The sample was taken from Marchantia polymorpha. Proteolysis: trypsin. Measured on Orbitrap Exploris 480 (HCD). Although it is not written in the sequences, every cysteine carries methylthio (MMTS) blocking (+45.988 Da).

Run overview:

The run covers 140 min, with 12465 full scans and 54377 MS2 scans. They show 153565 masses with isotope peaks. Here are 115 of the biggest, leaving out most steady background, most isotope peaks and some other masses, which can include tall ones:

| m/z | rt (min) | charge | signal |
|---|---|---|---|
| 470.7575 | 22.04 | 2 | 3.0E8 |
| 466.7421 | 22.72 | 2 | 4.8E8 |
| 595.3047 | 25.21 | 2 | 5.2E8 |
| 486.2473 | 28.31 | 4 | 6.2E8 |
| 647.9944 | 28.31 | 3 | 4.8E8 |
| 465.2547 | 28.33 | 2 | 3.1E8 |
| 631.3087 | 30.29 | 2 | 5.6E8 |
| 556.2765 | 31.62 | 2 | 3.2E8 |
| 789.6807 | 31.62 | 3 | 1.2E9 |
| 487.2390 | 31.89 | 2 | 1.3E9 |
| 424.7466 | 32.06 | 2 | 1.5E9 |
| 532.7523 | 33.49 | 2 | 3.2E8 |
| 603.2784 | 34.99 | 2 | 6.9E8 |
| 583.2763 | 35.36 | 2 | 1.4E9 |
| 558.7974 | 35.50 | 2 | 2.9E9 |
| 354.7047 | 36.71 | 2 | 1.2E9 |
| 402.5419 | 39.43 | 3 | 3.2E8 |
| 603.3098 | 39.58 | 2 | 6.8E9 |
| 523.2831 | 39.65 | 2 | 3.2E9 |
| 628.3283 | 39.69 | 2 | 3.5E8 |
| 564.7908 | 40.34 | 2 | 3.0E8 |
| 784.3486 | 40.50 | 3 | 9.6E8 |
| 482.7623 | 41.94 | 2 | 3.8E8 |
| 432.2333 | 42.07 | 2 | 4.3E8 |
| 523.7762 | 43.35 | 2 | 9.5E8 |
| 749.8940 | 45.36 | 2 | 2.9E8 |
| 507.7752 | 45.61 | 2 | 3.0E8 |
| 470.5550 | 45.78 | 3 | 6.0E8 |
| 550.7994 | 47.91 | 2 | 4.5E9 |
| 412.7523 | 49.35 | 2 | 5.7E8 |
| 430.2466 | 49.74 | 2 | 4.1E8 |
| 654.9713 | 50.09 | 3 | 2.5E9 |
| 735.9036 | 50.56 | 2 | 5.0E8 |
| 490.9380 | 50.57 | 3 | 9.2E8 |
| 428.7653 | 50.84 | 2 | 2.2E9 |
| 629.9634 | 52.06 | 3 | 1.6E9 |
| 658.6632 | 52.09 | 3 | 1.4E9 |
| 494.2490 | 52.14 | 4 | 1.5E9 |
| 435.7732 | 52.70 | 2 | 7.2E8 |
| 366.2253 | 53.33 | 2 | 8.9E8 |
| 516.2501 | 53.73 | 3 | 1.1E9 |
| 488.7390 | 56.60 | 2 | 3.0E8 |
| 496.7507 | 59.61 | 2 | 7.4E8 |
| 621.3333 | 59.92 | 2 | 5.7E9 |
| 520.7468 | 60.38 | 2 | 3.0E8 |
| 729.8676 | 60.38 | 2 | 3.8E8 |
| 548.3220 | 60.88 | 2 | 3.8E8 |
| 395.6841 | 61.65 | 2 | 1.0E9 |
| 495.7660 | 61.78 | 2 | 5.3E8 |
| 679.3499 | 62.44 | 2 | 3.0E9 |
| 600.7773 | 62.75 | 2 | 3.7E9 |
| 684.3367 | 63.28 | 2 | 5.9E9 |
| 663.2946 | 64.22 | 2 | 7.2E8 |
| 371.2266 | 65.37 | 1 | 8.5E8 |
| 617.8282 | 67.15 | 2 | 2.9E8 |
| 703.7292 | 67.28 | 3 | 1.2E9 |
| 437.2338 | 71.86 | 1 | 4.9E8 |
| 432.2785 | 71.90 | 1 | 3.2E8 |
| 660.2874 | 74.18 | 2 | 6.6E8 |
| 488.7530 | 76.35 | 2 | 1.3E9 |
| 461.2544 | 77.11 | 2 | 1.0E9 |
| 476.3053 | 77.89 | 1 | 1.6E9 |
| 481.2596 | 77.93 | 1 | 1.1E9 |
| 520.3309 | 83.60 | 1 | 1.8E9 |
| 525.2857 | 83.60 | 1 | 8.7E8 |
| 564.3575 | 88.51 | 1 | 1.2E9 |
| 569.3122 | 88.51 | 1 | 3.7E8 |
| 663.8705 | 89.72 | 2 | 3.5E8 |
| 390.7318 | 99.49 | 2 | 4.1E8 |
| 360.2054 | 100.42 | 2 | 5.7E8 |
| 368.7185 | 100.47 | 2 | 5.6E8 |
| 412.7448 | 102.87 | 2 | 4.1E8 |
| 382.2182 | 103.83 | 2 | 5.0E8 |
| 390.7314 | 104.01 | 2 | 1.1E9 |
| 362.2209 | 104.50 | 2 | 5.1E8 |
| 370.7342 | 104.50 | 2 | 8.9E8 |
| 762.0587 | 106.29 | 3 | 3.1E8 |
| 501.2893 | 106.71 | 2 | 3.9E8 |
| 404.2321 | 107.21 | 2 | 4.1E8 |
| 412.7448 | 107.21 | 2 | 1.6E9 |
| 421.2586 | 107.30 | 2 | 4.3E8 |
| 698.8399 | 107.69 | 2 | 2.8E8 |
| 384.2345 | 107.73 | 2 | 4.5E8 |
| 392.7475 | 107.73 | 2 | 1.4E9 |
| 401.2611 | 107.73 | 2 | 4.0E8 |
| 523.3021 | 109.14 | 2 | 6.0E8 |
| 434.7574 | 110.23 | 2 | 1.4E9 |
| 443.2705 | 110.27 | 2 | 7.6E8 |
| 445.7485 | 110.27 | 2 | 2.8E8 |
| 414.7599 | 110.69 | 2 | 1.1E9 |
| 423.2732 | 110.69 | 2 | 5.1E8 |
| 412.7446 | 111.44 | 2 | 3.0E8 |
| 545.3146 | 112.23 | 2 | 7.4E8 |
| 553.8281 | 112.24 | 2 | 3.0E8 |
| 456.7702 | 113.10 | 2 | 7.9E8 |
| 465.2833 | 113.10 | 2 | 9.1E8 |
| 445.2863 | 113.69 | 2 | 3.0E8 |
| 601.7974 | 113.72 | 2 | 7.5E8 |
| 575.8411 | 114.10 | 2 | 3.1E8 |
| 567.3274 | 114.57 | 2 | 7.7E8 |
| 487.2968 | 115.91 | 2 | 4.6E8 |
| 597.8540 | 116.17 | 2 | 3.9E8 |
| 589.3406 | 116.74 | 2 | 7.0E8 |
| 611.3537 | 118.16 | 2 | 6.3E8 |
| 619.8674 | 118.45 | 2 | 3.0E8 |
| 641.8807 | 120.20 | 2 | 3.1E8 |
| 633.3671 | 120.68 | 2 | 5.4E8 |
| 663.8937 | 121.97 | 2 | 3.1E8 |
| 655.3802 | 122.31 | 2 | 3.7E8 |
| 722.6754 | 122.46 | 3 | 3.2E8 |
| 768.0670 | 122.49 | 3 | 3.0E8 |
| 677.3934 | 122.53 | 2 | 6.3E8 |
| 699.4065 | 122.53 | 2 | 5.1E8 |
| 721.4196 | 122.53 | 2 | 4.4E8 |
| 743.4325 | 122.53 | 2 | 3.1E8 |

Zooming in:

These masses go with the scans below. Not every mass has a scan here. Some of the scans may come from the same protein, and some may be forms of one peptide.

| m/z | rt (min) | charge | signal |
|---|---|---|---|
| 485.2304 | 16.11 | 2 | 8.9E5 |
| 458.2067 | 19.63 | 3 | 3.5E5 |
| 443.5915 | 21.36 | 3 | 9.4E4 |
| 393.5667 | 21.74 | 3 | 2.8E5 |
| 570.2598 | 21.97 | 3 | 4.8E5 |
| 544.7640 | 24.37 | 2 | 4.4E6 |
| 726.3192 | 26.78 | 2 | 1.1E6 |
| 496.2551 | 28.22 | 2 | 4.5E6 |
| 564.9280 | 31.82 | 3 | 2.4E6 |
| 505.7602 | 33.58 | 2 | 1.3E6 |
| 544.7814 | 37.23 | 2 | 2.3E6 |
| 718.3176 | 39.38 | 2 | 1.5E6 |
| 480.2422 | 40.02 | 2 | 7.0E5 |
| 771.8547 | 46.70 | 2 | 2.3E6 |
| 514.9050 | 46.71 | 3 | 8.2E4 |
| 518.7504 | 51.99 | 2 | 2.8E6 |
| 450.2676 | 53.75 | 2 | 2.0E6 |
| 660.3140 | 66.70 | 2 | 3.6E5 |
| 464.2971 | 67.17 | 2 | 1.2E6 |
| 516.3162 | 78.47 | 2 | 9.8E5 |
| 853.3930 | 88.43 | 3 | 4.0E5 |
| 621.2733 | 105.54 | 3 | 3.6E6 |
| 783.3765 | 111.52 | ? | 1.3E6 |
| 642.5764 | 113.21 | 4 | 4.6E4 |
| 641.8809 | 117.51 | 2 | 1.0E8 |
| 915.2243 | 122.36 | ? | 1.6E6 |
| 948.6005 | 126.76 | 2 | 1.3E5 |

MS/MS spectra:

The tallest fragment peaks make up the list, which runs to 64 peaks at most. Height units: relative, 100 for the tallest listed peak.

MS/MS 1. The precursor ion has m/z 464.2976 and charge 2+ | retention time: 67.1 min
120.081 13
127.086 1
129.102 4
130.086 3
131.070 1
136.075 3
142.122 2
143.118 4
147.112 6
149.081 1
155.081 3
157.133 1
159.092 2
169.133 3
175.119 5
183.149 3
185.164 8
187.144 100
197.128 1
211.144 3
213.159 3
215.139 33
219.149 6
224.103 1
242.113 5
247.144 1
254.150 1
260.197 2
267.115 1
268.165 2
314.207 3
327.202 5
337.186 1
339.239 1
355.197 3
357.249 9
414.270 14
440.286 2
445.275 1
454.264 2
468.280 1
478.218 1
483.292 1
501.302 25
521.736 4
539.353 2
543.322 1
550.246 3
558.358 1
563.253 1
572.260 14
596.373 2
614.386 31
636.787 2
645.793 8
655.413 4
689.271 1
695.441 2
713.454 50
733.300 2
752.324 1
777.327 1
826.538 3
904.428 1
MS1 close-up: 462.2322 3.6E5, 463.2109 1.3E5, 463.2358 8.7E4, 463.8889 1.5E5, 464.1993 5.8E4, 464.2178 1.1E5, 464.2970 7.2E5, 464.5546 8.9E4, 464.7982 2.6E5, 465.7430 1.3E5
Identified fragments: internal-GP-CO at 127.086 | y1-H2O at 129.102 | y1-NH3 at 130.086 | y1 at 147.112 | internal-GP at 155.081 | internal-PL-CO at 183.149 | internal-LV-CO at 185.164 | a2 at 187.144 | b2-H2O at 197.128 | internal-PL at 211.144 | internal-LV at 213.159 | b2 at 215.139 | internal-SGP-H2O at 224.103 | internal-SGP at 242.113 | y2 at 260.197 | internal-GPL at 268.165 | b3 at 314.207 | y3-H2O at 339.239 | internal-LSGP at 355.197 | y3 at 357.249 | y4 at 414.270 | y5-H2O at 483.292 | y5 at 501.302 | y6-H2O at 596.373 | y6 at 614.386 | y7-H2O at 695.441 | y7 at 713.454 | y8 at 826.538
Proposed peptide: TLVLSGPLK
Est. probability: 99%
Protein: H/ACA ribonucleoprotein complex subunit 2 (AXG93_1962s1750, A0A176WDK1)

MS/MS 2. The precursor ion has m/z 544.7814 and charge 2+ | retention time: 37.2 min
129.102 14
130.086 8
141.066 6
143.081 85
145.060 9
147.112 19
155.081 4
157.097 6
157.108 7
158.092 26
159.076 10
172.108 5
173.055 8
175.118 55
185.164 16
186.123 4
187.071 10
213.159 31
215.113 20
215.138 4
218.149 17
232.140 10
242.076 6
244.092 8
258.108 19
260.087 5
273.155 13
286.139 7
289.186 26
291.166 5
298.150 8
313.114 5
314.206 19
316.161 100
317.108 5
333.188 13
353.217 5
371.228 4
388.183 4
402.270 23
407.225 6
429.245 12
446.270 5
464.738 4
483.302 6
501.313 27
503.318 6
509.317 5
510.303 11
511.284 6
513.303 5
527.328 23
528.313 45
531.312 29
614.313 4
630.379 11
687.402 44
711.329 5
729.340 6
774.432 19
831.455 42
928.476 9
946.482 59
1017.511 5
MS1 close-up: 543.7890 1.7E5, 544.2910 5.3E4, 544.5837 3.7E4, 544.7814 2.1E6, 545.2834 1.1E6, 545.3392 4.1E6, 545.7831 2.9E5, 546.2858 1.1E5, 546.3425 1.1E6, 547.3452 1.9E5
Identified fragments: y1-H2O at 129.102 | y1-NH3 at 130.086 | b2 at 143.081 | internal-GS at 145.060 | y1 at 147.112 | internal-GV at 157.097 | internal-AD-CO at 159.076 | internal-DG at 173.055 | internal-AD at 187.071 | y2 at 218.149 | internal-DGS-H2O at 242.076 | internal-ADG at 244.092 | b3 at 258.108 | internal-DGS at 260.087 | internal-GVE at 286.139 | y3 at 289.186 | internal-DGSG at 317.108 | y4 at 402.270 | y9-H2O++ at 407.225 | y10-H2O++ at 464.738 | y5-H2O at 513.303 | y5 at 531.312 | y6 at 630.379 | y7 at 687.402 | y8 at 774.432 | y9 at 831.455 | y10-H2O at 928.476 | y10 at 946.482 | y11 at 1017.511
Proposed peptide: AADGSGVELAAK
Est. probability: 99%
Protein: RING-CH-type domain-containing protein (AXG93_2958s1240, A0A176VFM1)

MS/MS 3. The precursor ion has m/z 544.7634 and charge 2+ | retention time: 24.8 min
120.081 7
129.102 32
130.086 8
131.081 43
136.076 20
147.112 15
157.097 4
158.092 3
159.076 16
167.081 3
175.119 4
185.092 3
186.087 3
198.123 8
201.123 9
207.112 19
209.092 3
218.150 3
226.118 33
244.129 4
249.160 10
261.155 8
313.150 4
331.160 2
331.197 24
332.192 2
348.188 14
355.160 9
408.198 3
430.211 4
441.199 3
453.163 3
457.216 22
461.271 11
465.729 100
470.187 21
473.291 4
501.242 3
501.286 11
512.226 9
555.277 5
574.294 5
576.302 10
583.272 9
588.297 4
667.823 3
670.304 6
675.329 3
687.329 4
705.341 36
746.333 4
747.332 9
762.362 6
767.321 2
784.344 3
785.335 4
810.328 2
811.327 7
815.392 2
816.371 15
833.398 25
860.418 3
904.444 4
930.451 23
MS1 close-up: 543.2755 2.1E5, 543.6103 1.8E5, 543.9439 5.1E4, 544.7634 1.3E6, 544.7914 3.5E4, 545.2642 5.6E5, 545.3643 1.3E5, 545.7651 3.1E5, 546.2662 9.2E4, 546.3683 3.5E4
Identified fragments: none
Proposed peptide: unassigned

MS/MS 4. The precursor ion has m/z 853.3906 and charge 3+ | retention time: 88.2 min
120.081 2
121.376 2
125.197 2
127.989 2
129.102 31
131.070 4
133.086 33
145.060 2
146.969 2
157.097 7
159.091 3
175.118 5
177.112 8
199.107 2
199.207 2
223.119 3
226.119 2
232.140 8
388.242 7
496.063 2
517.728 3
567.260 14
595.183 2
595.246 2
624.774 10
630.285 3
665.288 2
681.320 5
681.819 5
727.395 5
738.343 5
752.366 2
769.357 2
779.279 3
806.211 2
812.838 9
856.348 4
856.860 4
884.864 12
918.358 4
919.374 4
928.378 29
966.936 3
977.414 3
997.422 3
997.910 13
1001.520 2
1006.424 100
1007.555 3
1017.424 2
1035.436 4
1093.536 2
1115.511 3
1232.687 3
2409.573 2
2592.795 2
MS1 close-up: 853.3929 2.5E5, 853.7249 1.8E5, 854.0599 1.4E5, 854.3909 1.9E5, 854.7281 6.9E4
Identified fragments: none
Proposed peptide: none found

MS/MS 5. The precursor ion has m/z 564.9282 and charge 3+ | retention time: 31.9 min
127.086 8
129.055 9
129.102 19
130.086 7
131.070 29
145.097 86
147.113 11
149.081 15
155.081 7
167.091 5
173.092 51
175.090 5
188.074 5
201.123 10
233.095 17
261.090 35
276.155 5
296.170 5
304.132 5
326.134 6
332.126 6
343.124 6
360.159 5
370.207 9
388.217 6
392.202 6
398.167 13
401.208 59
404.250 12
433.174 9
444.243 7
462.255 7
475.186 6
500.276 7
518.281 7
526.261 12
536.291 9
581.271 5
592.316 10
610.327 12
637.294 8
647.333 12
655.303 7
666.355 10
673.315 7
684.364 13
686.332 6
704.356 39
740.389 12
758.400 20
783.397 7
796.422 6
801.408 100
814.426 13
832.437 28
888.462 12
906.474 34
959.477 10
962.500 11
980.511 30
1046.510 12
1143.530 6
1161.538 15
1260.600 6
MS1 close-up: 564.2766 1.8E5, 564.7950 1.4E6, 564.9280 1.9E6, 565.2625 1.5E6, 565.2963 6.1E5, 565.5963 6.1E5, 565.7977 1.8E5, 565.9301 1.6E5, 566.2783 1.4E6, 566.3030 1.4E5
Identified fragments: y1-H2O at 129.102 | y1-NH3 at 130.086 | a2 at 145.097 | y1 at 147.113 | b2-H2O at 155.081 | b2 at 173.092 | internal-ME-CO at 233.095 | internal-ME at 261.090 | y2 at 276.155 | b3 at 304.132 | internal-AME at 332.126 | internal-MEV at 360.159 | y8-H2O++ at 392.202 | internal-PGGAD at 398.167 | y8++ at 401.208 | y3 at 404.250 | b4 at 433.174 | internal-MEVD at 475.186 | internal-PGGADK at 526.261 | y12++ at 581.271 | y6 at 647.333 | y7 at 704.356 | y8-H2O at 783.397 | y8 at 801.408 | y10 at 959.477 | y11 at 1046.510 | y12-H2O at 1143.530 | y12 at 1161.538 | y13 at 1260.600
Proposed peptide: TAMEVDSGTPGGADKEK
Est. probability: 99%
Protein: H/ACA ribonucleoprotein complex subunit 2 (AXG93_1962s1750, A0A176WDK1)

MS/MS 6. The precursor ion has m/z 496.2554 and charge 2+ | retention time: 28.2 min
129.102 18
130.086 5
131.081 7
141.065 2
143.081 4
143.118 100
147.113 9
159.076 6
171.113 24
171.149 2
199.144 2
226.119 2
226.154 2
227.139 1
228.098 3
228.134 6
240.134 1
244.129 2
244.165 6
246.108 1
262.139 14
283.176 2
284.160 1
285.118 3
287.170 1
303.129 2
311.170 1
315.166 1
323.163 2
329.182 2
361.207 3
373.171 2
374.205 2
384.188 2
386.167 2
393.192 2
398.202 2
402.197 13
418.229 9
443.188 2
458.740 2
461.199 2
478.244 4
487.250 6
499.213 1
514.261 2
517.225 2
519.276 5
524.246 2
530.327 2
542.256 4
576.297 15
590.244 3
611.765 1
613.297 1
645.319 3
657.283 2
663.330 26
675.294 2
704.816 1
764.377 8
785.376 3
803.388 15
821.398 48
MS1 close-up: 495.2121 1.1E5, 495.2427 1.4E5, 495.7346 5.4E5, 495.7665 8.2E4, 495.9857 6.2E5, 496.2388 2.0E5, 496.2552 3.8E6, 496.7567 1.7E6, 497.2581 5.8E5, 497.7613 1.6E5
Identified fragments: y1-H2O at 129.102 | y1-NH3 at 130.086 | internal-GT-CO at 131.081 | internal-GT-H2O at 141.065 | a2 at 143.118 | y1 at 147.113 | internal-GT at 159.076 | b2 at 171.113 | internal-GTS-H2O at 228.098 | b3 at 228.134 | y2-H2O at 244.129 | internal-GTS at 246.108 | y2 at 262.139 | internal-GTSG at 303.129 | b4-H2O at 311.170 | internal-GTGV at 315.166 | y7-H2O++ at 323.163 | b4 at 329.182 | y3 at 361.207 | internal-TGVD at 373.171 | b5-H2O at 398.202 | y9-H2O++ at 402.197 | y4 at 418.229 | y10-H2O++ at 458.740 | p-H2O++ at 487.250 | y5 at 519.276 | y6 at 576.297 | b8-H2O at 613.297 | y7-H2O at 645.319 | y7 at 663.330 | y8 at 764.377 | y9-H2O at 803.388 | y9 at 821.398
Proposed peptide: GLGTSGTGVDK
Est. probability: 99%
Protein: RING-CH-type domain-containing protein (AXG93_2958s1240, A0A176VFM1)

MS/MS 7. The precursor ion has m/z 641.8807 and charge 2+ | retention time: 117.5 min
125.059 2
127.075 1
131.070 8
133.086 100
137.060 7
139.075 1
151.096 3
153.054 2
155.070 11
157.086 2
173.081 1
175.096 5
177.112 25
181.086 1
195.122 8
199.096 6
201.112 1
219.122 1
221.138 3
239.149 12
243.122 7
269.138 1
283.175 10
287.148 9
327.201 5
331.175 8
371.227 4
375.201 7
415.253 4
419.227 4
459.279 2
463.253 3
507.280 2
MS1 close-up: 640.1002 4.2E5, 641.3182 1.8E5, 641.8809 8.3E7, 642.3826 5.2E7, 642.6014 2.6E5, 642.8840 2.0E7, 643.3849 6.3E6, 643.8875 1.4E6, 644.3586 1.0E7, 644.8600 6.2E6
Identified fragments: none
Proposed peptide: no reliable match

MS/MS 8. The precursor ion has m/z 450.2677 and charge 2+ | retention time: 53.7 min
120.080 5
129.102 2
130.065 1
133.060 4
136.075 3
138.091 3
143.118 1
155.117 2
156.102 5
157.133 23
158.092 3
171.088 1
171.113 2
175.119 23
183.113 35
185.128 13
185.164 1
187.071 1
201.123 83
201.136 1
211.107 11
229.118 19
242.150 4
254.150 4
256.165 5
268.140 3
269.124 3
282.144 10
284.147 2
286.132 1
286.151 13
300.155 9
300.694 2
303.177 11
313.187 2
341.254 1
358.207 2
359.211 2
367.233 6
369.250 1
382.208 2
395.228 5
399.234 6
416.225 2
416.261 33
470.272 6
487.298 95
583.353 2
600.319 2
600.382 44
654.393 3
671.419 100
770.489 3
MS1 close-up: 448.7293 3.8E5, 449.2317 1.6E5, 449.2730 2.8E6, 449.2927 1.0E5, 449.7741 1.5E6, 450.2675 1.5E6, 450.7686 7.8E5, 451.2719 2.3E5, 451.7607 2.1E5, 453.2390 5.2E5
Identified fragments: internal-VA-CO at 143.118 | internal-AL-CO at 157.133 | y1-NH3 at 158.092 | internal-VA at 171.113 | y1 at 175.119 | internal-AL at 185.128 | a2 at 201.123 | b2-H2O at 211.107 | b2 at 229.118 | internal-LQ at 242.150 | internal-ALA at 256.165 | b3-H2O at 282.144 | y2-NH3 at 286.151 | b3 at 300.155 | y5++ at 300.694 | y2 at 303.177 | internal-ALQ at 313.187 | internal-ALAL at 369.250 | b4-H2O at 395.228 | y3-NH3 at 399.234 | y3 at 416.261 | y4-NH3 at 470.272 | y4 at 487.298 | y5-NH3 at 583.353 | y5 at 600.382 | y6-NH3 at 654.393 | y6 at 671.419 | y7 at 770.489
Proposed peptide: EVALALQR
Est. probability: 99%
Protein: LIMR family protein (AXG93_509s1440, A0A176WAR0)

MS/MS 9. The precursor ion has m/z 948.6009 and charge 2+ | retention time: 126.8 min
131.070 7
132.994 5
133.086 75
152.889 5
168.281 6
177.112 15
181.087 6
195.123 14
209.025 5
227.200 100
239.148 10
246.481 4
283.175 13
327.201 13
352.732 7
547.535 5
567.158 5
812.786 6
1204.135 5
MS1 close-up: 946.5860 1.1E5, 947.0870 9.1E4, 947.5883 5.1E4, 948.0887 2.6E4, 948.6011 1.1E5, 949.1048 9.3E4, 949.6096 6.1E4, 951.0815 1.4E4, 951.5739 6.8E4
Identified fragments: none
Proposed peptide: none found

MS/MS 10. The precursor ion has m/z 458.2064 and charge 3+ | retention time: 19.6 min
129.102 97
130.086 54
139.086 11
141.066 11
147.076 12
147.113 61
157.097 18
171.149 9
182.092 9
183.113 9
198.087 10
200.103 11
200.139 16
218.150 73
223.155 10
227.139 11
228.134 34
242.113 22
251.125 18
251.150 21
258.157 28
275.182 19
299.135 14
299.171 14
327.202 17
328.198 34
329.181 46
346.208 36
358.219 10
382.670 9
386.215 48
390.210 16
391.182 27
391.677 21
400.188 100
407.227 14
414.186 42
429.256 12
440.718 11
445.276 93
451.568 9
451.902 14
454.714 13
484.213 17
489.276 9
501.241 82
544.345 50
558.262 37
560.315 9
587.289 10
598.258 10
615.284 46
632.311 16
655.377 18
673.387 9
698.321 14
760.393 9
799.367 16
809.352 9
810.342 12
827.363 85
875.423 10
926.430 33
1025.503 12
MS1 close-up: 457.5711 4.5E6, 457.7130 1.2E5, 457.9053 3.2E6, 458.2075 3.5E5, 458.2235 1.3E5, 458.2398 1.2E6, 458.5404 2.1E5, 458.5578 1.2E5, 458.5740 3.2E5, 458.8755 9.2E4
Identified fragments: a2 at 147.076 | y2-H2O at 258.157 | y3 at 390.210 | y11+++ at 400.188 | y4 at 489.276 | y5 at 560.315 | y7 at 760.393 | y8 at 875.423
Proposed peptide: SSADHDAEAVNTR
Est. probability: 65%
Protein: Ubiquitin carboxyl-terminal hydrolase (Mp_3g16110, A0AAF6B1C1), if the peptide is right

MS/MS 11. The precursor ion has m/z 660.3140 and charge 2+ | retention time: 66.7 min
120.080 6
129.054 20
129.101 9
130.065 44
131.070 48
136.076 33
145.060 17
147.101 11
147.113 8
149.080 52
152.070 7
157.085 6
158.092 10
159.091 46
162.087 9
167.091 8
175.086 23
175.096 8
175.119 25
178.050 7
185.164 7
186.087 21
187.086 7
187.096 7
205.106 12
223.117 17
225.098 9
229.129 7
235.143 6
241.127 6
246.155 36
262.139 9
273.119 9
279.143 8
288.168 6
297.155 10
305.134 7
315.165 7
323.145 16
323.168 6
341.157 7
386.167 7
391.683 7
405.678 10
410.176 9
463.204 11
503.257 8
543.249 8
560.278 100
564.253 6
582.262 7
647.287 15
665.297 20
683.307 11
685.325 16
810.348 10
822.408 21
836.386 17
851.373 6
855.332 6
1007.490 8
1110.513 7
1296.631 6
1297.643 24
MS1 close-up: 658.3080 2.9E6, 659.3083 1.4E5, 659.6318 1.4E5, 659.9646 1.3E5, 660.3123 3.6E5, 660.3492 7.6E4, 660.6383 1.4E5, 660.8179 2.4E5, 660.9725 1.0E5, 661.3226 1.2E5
Identified fragments: none
Proposed peptide: no confident match

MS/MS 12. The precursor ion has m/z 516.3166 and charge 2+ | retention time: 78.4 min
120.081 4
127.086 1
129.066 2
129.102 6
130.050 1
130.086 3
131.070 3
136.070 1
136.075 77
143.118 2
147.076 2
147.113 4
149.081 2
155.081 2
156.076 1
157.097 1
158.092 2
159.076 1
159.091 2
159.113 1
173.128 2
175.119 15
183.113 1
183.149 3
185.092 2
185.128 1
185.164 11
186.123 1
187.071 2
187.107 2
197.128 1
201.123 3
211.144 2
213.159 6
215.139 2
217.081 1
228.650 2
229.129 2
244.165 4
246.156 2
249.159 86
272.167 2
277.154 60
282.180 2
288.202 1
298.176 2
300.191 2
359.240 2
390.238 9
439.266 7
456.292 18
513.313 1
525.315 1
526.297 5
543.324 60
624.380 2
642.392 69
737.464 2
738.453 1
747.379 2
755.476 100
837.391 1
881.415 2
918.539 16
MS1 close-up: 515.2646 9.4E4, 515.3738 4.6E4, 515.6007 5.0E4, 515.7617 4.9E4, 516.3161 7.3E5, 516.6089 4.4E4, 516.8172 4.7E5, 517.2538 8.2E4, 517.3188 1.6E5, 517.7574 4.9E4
Identified fragments: imm Y at 136.075 | internal-SP-CO at 157.097 | y1-NH3 at 158.092 | internal-VS-CO at 159.113 | y1 at 175.119 | internal-PI-CO at 183.149 | internal-SP at 185.092 | internal-IA at 185.128 | internal-LV-CO at 185.164 | internal-VS at 187.107 | internal-PI at 211.144 | internal-LV at 213.159 | y4++ at 228.650 | y2-NH3 at 229.129 | y2 at 246.156 | a2 at 249.159 | y5++ at 272.167 | b2 at 277.154 | internal-PIA at 282.180 | internal-SPI at 298.176 | internal-LVS at 300.191 | y3 at 359.240 | b3 at 390.238 | y4-NH3 at 439.266 | y4 at 456.292 | y5-H2O at 525.315 | y5-NH3 at 526.297 | y5 at 543.324 | y6-H2O at 624.380 | y6 at 642.392 | y7-H2O at 737.464 | y7-NH3 at 738.453 | y7 at 755.476 | y8 at 918.539
Proposed peptide: LYLVSPIAR
Est. probability: 99%
Protein: H/ACA ribonucleoprotein complex subunit 2 (AXG93_1962s1750, A0A176WDK1)

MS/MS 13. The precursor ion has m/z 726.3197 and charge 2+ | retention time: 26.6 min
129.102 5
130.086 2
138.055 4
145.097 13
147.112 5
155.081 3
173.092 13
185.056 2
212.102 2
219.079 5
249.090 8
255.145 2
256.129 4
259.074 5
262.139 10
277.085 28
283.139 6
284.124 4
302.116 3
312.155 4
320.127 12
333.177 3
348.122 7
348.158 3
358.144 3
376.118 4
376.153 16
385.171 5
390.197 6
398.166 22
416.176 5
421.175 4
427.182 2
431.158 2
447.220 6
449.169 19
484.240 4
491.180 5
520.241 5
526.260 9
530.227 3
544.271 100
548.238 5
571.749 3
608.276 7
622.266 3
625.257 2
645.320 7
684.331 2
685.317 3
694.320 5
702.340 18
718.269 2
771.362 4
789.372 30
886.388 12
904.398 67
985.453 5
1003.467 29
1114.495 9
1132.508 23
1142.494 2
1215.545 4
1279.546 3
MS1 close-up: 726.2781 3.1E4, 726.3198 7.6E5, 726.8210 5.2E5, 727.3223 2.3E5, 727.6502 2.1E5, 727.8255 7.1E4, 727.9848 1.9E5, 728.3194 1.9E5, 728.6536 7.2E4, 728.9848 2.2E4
Identified fragments: y1-H2O at 129.102 | y1-NH3 at 130.086 | a2 at 145.097 | y1 at 147.112 | b2-H2O at 155.081 | b2 at 173.092 | internal-PGG at 212.102 | internal-AM(ox) at 219.079 | internal-M(ox)E-CO at 249.090 | b3-CH4SO at 256.129 | internal-M(ox)E-H2O at 259.074 | y2 at 262.139 | internal-M(ox)E at 277.085 | internal-PGGA at 283.139 | b3-H2O at 302.116 | b3 at 320.127 | y3 at 333.177 | internal-AM(ox)E at 348.122 | internal-M(ox)EV-H2O at 358.144 | internal-M(ox)EV at 376.153 | b4-CH4SO at 385.171 | y4 at 390.197 | internal-PGGAD at 398.166 | a4 at 421.175 | b4-H2O at 431.158 | y5 at 447.220 | b4 at 449.169 | b5-CH4SO at 484.240 | internal-M(ox)EVD at 491.180 | a5 at 520.241 | y6-H2O at 526.260 | b5-H2O at 530.227 | y6 at 544.271 | b5 at 548.238 | y7 at 645.320 | y8-H2O at 684.331 | y8-NH3 at 685.317 | p-CH4SO++ at 694.320 | y8 at 702.340 | y9-H2O at 771.362 | y9 at 789.372 | y10-H2O at 886.388 | y10 at 904.398 | y11-H2O at 985.453 | y11 at 1003.467 | y12-H2O at 1114.495 | y12 at 1132.508 | y13-CH4SO at 1215.545 | y13 at 1279.546
Proposed peptide: TAM(ox)EVDSGTPGGADK
Est. probability: 99%
Protein: H/ACA ribonucleoprotein complex subunit 2 (AXG93_1962s1750, A0A176WDK1)

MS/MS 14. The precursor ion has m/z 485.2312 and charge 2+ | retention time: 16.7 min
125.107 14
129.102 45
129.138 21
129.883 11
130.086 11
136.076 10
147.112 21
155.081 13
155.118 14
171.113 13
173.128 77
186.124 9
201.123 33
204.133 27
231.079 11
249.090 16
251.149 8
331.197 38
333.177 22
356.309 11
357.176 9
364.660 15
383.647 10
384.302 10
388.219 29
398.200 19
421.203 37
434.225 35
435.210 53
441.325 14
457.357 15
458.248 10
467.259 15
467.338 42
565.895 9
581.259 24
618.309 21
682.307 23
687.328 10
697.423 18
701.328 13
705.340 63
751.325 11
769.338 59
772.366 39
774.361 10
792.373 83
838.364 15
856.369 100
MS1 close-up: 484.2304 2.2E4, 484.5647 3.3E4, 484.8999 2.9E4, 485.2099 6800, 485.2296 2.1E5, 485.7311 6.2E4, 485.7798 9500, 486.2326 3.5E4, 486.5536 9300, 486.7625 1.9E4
Identified fragments: none
Proposed peptide: not identified

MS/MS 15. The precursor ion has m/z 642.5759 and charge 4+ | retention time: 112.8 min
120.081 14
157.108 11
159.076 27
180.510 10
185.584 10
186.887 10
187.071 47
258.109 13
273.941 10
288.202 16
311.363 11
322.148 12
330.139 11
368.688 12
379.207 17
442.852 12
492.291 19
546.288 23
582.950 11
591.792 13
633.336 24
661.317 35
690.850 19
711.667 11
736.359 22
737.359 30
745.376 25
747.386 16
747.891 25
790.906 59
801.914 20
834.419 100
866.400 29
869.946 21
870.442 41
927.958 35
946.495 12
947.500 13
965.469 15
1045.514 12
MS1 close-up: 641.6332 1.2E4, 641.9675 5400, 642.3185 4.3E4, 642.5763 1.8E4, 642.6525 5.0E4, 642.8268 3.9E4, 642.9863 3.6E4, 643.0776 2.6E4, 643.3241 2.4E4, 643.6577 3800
Identified fragments: y1-H2O at 157.108 | a2 at 159.076 | b2 at 187.071 | b3 at 258.109 | y2 at 288.202 | y4 at 546.288 | y10++ at 591.792 | y5 at 661.317 | y13-H2O++ at 736.359 | b7 at 737.359 | y13++ at 745.376 | y14++ at 801.914 | b8 at 866.400 | b9 at 965.469 | y9 at 1045.514
Proposed peptide: DAAHTLQEVLLGHHDGVIDEELR
Est. probability: 99%
Protein: ABC-type xenobiotic transporter (AXG93_2550s1470, A0A176VLG8)

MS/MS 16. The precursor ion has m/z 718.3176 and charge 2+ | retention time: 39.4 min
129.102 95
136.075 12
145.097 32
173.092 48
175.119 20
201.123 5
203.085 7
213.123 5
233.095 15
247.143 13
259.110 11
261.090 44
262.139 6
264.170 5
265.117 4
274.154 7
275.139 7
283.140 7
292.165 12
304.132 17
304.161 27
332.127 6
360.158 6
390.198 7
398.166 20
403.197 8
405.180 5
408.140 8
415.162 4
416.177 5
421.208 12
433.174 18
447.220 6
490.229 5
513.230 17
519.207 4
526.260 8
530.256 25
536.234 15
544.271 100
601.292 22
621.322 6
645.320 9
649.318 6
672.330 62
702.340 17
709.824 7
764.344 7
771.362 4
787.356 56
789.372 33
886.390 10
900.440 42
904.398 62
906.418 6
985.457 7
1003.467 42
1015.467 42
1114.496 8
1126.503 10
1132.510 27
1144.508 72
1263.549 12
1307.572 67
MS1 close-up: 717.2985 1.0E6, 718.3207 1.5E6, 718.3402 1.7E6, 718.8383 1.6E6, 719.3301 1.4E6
Relative to scan 13, the neutral mass is about 16.00 Da lighter. Recurring here: that scan's y5, y6, y7, y8, y9, y10, y11 and y12. Moved by the same mass: scan 13's b4 to 433.174, y13 to 1263.549.
Identified fragments: y1-H2O at 129.102 | a2 at 145.097 | b2 at 173.092 | y2 at 262.139 | internal-PGGA at 283.140 | b3 at 304.132 | internal-AME at 332.127 | internal-MEV at 360.158 | y4 at 390.198 | internal-PGGAD at 398.166 | a4 at 405.180 | b4-H2O at 415.162 | b4 at 433.174 | y5 at 447.220 | y6-H2O at 526.260 | y6 at 544.271 | y7 at 645.320 | y8 at 702.340 | y9-H2O at 771.362 | y9 at 789.372 | y10-H2O at 886.390 | y10 at 904.398 | y11-H2O at 985.457 | y11 at 1003.467 | y12-H2O at 1114.496 | y12 at 1132.510 | y13 at 1263.549
Proposed peptide: TAMEVDSGTPGGADK
Est. probability: 99%
Protein: H/ACA ribonucleoprotein complex subunit 2 (AXG93_1962s1750, A0A176WDK1)
Likely interfering peptide: KYEDIDAAPEER, 2+, precursor 718.34. Ions: y1 at 175.119 | b2 at 292.165 | y2 at 304.161 | b3 at 421.208 | y4 at 530.256 | b4 at 536.234 | y5 at 601.292 | b5 at 649.318 | y6 at 672.330 | b6 at 764.344 | y7 at 787.356 | y8 at 900.440 | b8 at 906.418 | y9 at 1015.467 | y10 at 1144.508 | y11 at 1307.572

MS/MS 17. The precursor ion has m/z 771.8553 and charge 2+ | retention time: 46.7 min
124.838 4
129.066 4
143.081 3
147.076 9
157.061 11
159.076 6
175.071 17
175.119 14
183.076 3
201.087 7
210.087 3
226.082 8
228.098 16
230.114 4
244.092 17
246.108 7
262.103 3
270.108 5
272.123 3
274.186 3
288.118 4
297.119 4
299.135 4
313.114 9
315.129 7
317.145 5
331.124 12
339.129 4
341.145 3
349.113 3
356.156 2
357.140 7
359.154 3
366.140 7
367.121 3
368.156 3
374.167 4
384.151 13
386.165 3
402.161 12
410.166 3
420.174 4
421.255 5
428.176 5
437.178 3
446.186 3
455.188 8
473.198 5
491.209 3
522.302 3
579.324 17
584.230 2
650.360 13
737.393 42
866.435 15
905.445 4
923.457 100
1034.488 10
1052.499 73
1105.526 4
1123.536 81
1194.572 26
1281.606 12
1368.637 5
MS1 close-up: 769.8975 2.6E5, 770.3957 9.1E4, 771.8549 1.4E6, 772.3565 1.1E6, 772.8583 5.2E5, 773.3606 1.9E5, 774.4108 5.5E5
Identified fragments: internal-AG at 129.066 | internal-AA at 143.081 | a2 at 147.076 | b2-H2O at 157.061 | internal-SA at 159.076 | b2 at 175.071 | y1 at 175.119 | internal-AE-H2O at 183.076 | internal-AE at 201.087 | internal-SSA-H2O at 228.098 | internal-SAA at 230.114 | b3-H2O at 244.092 | internal-SSA at 246.108 | b3 at 262.103 | internal-ESA-H2O at 270.108 | internal-AAE at 272.123 | y2 at 274.186 | internal-ESA at 288.118 | internal-SSAA at 317.145 | b4-H2O at 331.124 | internal-SAAE at 359.154 | b5-H2O at 402.161 | b5 at 420.174 | y3 at 421.255 | b6-H2O at 473.198 | b6 at 491.209 | y4 at 522.302 | y5 at 579.324 | y6 at 650.360 | y7 at 737.393 | y8 at 866.435 | y9-H2O at 905.445 | y9 at 923.457 | y10-H2O at 1034.488 | y10 at 1052.499 | y11-H2O at 1105.526 | y11 at 1123.536 | y12 at 1194.572 | y13 at 1281.606 | y14 at 1368.637
Proposed peptide: SSSSAAEGESAGTFVR
Est. probability: 99%
Protein: RING-CH-type domain-containing protein (AXG93_2958s1240, A0A176VFM1)

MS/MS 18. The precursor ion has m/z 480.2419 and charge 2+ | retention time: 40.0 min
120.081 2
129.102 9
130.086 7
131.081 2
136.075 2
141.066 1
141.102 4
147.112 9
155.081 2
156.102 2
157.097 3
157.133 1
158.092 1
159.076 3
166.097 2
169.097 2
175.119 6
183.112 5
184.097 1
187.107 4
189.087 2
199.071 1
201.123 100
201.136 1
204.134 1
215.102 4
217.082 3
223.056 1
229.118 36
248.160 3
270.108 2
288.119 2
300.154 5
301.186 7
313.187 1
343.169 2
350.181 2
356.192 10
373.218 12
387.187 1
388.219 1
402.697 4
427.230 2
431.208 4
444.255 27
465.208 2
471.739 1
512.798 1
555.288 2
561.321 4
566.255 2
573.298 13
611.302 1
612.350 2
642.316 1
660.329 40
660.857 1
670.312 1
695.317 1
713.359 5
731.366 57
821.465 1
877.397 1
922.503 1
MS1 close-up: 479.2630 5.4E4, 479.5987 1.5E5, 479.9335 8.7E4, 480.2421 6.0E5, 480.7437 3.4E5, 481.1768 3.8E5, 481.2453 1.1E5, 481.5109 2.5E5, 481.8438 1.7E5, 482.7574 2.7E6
Identified fragments: internal-AS-CO at 131.081 | internal-AS-H2O at 141.066 | internal-AP-CO at 141.102 | y1-NH3 at 158.092 | internal-AS at 159.076 | internal-AP at 169.097 | y1 at 175.119 | internal-SE-CO at 189.087 | internal-SE-H2O at 199.071 | a2 at 201.123 | internal-SE at 217.082 | b2 at 229.118 | internal-ASE-H2O at 270.108 | internal-ASE at 288.119 | b3 at 300.154 | y3-NH3 at 356.192 | y3 at 373.218 | b4 at 387.187 | y4-NH3 at 427.230 | y4 at 444.255 | y5-H2O at 555.288 | y5 at 573.298 | y6-H2O at 642.316 | y6 at 660.329 | y7-H2O at 713.359 | y7 at 731.366
Proposed peptide: DLASEAPTR
Est. probability: 99%
Protein: Protein kinase domain-containing protein (AXG93_2415s1410, A0A176VW18)

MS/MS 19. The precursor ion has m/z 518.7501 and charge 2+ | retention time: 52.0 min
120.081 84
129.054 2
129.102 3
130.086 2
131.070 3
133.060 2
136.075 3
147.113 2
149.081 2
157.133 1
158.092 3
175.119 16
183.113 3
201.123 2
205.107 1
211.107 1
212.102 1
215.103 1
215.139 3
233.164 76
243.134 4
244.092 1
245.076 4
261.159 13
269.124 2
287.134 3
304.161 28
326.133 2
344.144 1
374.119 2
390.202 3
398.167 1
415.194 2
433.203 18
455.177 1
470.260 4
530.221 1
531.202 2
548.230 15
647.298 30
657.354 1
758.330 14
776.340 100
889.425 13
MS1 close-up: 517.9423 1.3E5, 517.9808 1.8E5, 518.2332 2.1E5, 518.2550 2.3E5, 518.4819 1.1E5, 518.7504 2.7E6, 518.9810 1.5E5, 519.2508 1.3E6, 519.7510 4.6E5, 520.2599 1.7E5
Identified fragments: imm F at 120.081 | y1-NH3 at 158.092 | y1 at 175.119 | internal-VD at 215.103 | internal-IE-CO at 215.139 | a2 at 233.164 | internal-IE at 243.134 | internal-DE at 245.076 | b2 at 261.159 | y2-NH3 at 287.134 | y2 at 304.161 | internal-EVD-H2O at 326.133 | internal-EVD at 344.144 | internal-DEE at 374.119 | b3 at 390.202 | y3-H2O at 415.194 | y3 at 433.203 | y4-H2O at 530.221 | y4-NH3 at 531.202 | y4 at 548.230 | y5 at 647.298 | y6-H2O at 758.330 | y6 at 776.340 | y7 at 889.425
Proposed peptide: FIEVDEER
Est. probability: 99%
Protein: S1 motif domain-containing protein (AXG93_2909s1020, A0A176WBY4)

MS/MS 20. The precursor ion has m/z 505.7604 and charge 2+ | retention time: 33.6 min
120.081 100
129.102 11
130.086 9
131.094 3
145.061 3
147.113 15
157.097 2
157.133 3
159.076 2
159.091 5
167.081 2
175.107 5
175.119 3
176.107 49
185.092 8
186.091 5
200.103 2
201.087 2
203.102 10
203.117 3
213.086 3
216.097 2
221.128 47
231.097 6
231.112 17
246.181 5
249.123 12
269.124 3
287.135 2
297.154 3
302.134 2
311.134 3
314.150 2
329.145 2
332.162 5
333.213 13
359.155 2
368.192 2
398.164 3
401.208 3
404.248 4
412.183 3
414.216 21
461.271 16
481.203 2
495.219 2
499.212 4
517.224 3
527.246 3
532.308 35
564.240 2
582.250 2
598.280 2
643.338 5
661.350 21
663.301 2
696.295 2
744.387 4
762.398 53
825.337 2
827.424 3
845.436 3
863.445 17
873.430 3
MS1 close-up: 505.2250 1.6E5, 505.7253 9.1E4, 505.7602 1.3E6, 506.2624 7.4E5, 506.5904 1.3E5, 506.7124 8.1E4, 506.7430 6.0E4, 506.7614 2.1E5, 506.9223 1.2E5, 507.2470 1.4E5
Identified fragments: imm F at 120.081 | y1-H2O at 129.102 | y1-NH3 at 130.086 | y1 at 147.113 | internal-AS at 159.076 | internal-TT-CO at 175.107 | internal-TT-H2O at 185.092 | internal-AGA at 200.103 | internal-EA at 201.087 | internal-TT at 203.102 | internal-TE-H2O at 213.086 | internal-GAS at 216.097 | a2 at 221.128 | internal-TE at 231.097 | b2-H2O at 231.112 | y2 at 246.181 | b2 at 249.123 | internal-AGAS at 287.135 | internal-TEA at 302.134 | internal-EAGA at 329.145 | b3-H2O at 332.162 | y3 at 333.213 | internal-TEAG at 359.155 | y4 at 404.248 | y5 at 461.271 | y6 at 532.308 | y7-H2O at 643.338 | y7 at 661.350 | y8-H2O at 744.387 | y8 at 762.398 | y9-H2O at 845.436 | y9 at 863.445
Proposed peptide: FTTEAGASVK
Est. probability: 99%
Protein: Actin-related protein 4 (MARPO_0063s0059, A0A2R6WRM8)

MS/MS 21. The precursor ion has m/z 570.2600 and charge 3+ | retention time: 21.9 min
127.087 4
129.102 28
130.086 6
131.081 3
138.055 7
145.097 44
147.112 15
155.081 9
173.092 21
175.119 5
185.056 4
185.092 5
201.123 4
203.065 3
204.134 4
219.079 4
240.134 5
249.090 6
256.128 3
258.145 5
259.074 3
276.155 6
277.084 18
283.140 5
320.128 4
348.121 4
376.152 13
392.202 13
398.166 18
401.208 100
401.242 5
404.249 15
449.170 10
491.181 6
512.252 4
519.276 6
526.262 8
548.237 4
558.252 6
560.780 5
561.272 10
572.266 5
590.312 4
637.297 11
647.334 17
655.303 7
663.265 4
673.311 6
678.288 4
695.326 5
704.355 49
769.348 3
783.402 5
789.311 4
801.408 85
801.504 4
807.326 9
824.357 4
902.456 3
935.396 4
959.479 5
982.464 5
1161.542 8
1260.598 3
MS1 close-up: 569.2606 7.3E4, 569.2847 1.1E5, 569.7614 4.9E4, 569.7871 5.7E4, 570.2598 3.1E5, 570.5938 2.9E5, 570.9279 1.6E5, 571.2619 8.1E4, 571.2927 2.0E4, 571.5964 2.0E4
Relative to scan 5, the neutral mass is about 16.00 Da heavier. The peaks in common include that scan's y3, y6, y7, y8, y8++, y10, y12 and y13. Shifted by that mass: that scan's b3 to 320.128, b4 to 449.170.
Identified fragments: y1-H2O at 129.102 | y1-NH3 at 130.086 | a2 at 145.097 | y1 at 147.112 | b2-H2O at 155.081 | b2 at 173.092 | internal-DS-H2O at 185.056 | internal-DS at 203.065 | internal-AM(ox) at 219.079 | internal-M(ox)E-CO at 249.090 | b3-CH4SO at 256.128 | y2-H2O at 258.145 | internal-M(ox)E-H2O at 259.074 | y2 at 276.155 | internal-M(ox)E at 277.084 | internal-PGGA at 283.140 | b3 at 320.128 | internal-AM(ox)E at 348.121 | internal-M(ox)EV at 376.152 | y8-H2O++ at 392.202 | internal-PGGAD at 398.166 | y8++ at 401.208 | y3 at 404.249 | b4 at 449.170 | internal-M(ox)EVD at 491.181 | y4 at 519.276 | internal-PGGADK at 526.262 | b5 at 548.237 | y12-H2O++ at 572.266 | y5 at 590.312 | y6 at 647.334 | b6 at 663.265 | y14++ at 695.326 | y7 at 704.355 | y8-H2O at 783.402 | b8-H2O at 789.311 | y8 at 801.408 | y9 at 902.456 | y10 at 959.479 | y12 at 1161.542 | y13 at 1260.598
Proposed peptide: TAM(ox)EVDSGTPGGADKEK
Est. probability: 99%
Protein: H/ACA ribonucleoprotein complex subunit 2 (AXG93_1962s1750, A0A176WDK1)

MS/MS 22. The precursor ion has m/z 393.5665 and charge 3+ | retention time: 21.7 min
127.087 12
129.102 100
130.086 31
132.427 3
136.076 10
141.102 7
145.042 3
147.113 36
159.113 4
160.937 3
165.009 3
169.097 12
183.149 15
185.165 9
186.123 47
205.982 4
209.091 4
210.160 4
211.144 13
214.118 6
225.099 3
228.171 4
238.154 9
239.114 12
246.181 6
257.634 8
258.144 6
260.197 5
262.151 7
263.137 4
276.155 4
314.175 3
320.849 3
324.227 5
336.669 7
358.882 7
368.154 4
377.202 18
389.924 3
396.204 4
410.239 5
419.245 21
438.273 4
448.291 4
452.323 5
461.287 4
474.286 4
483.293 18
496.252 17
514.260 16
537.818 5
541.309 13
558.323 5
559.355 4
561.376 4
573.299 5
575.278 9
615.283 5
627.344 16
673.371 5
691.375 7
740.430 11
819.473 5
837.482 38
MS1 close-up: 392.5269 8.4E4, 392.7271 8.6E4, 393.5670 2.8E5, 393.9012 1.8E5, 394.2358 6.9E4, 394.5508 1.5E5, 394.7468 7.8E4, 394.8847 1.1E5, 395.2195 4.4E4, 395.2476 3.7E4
Identified fragments: y1-H2O at 129.102 | y1-NH3 at 130.086 | y1 at 147.113 | internal-PL-CO at 183.149 | a2 at 186.123 | internal-PL at 211.144 | b2 at 214.118 | internal-VK at 228.171 | internal-HT at 239.114 | y4++ at 257.634 | y2-H2O at 258.144 | y2 at 276.155 | y5++ at 314.175 | internal-PLL at 324.227 | internal-HTE at 368.154 | y3 at 377.202 | y7-H2O++ at 410.239 | y7++ at 419.245 | internal-KPLL at 452.323 | internal-PLLH at 461.287 | y8-H2O++ at 474.286 | y8++ at 483.293 | y4-H2O at 496.252 | y4 at 514.260 | y5 at 627.344 | internal-PLLHTE at 691.375 | y6 at 740.430 | y7-H2O at 819.473 | y7 at 837.482
Proposed peptide: NVKPLLHTEK
Est. probability: 99%
Protein: C2 domain-containing protein (Mp_1g00850, A0AAF6AK36)

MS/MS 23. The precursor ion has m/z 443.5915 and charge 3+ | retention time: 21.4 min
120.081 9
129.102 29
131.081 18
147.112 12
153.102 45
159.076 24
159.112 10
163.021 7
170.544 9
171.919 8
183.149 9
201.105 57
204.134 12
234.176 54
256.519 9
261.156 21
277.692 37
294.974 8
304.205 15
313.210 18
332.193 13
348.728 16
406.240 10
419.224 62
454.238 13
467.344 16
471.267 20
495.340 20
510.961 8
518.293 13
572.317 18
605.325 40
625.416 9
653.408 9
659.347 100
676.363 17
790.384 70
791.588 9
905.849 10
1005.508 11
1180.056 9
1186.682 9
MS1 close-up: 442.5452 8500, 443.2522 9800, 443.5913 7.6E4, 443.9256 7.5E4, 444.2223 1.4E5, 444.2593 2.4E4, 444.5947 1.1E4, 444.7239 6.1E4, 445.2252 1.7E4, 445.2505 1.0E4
Identified fragments: y1-H2O at 129.102 | y3++ at 131.081 | y1 at 147.112 | y2 at 204.134 | y3 at 261.156 | y4 at 332.193 | b8++ at 406.240 | y5 at 419.224 | a4 at 467.344 | b4 at 495.340 | y6 at 518.293 | y7 at 605.325 | a6 at 625.416 | b6 at 653.408 | y8 at 676.363
Proposed peptide: RKPLSAASVSAGGK
Est. probability: 99%
Protein: Autophagy-related protein 13 N-terminal domain-containing protein (AXG93_3016s1330, A0A176WC37)

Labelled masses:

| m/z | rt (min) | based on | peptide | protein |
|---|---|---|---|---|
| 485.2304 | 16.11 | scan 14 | unlabelled | - |
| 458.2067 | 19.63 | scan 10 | SSADHDAEAVNTR (uncertain) | Ubiquitin carboxyl-terminal hydrolase (A0AAF6B1C1), if the peptide is right |
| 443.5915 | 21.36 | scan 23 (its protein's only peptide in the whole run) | RKPLSAASVSAGGK | Autophagy-related protein 13 N-terminal domain-containing protein (A0A176WC37) (rests on one peptide) |
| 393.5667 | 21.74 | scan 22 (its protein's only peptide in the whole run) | NVKPLLHTEK | C2 domain-containing protein (A0AAF6AK36) (rests on one peptide) |
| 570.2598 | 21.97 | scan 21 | TAM(ox)EVDSGTPGGADKEK | H/ACA ribonucleoprotein complex subunit 2 (A0A176WDK1) |
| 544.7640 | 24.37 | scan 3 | unlabelled | - |
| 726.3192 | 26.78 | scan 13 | TAM(ox)EVDSGTPGGADK | H/ACA ribonucleoprotein complex subunit 2 (A0A176WDK1) |
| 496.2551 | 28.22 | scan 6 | GLGTSGTGVDK | RING-CH-type domain-containing protein (A0A176VFM1) |
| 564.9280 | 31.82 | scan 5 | TAMEVDSGTPGGADKEK | H/ACA ribonucleoprotein complex subunit 2 (A0A176WDK1) |
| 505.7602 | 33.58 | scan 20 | FTTEAGASVK | Actin-related protein 4 (A0A2R6WRM8) |
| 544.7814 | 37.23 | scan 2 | AADGSGVELAAK | RING-CH-type domain-containing protein (A0A176VFM1) |
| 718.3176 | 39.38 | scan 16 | TAMEVDSGTPGGADK | H/ACA ribonucleoprotein complex subunit 2 (A0A176WDK1) |
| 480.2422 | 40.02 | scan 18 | DLASEAPTR | Protein kinase domain-containing protein (A0A176VW18) |
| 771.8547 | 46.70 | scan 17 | SSSSAAEGESAGTFVR | RING-CH-type domain-containing protein (A0A176VFM1) |
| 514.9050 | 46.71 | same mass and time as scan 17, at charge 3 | SSSSAAEGESAGTFVR | RING-CH-type domain-containing protein (A0A176VFM1) |
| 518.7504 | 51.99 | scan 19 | FIEVDEER | S1 motif domain-containing protein (A0A176WBY4) |
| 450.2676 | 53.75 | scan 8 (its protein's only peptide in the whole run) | EVALALQR | LIMR family protein (A0A176WAR0) (rests on one peptide) |
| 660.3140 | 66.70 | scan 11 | unlabelled | - |
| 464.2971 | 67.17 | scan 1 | TLVLSGPLK | H/ACA ribonucleoprotein complex subunit 2 (A0A176WDK1) |
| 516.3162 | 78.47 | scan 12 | LYLVSPIAR | H/ACA ribonucleoprotein complex subunit 2 (A0A176WDK1) |
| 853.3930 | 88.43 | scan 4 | unlabelled | - |
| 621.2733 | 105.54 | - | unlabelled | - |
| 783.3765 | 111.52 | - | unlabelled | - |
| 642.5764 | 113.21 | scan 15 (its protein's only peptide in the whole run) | DAAHTLQEVLLGHHDGVIDEELR | ABC-type xenobiotic transporter (A0A176VLG8) (rests on one peptide) |
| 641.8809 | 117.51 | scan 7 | probably a PEG-type polymer or detergent, in a series 44.026 Da apart in neutral mass | - |
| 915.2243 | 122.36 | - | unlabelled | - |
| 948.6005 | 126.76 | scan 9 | unlabelled | - |

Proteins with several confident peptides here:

- Scans 1, 5, 12, 13, 16 and 21: 4 peptides of H/ACA ribonucleoprotein complex subunit 2 (AXG93_1962s1750, A0A176WDK1). These scans cover residues 2-18, 21-29 and 120-128 of its 158 residues.
- Scans 2, 6 and 17: 3 peptides of RING-CH-type domain-containing protein (AXG93_2958s1240, A0A176VFM1). These scans cover residues 72-99 and 166-176 of its 341 residues.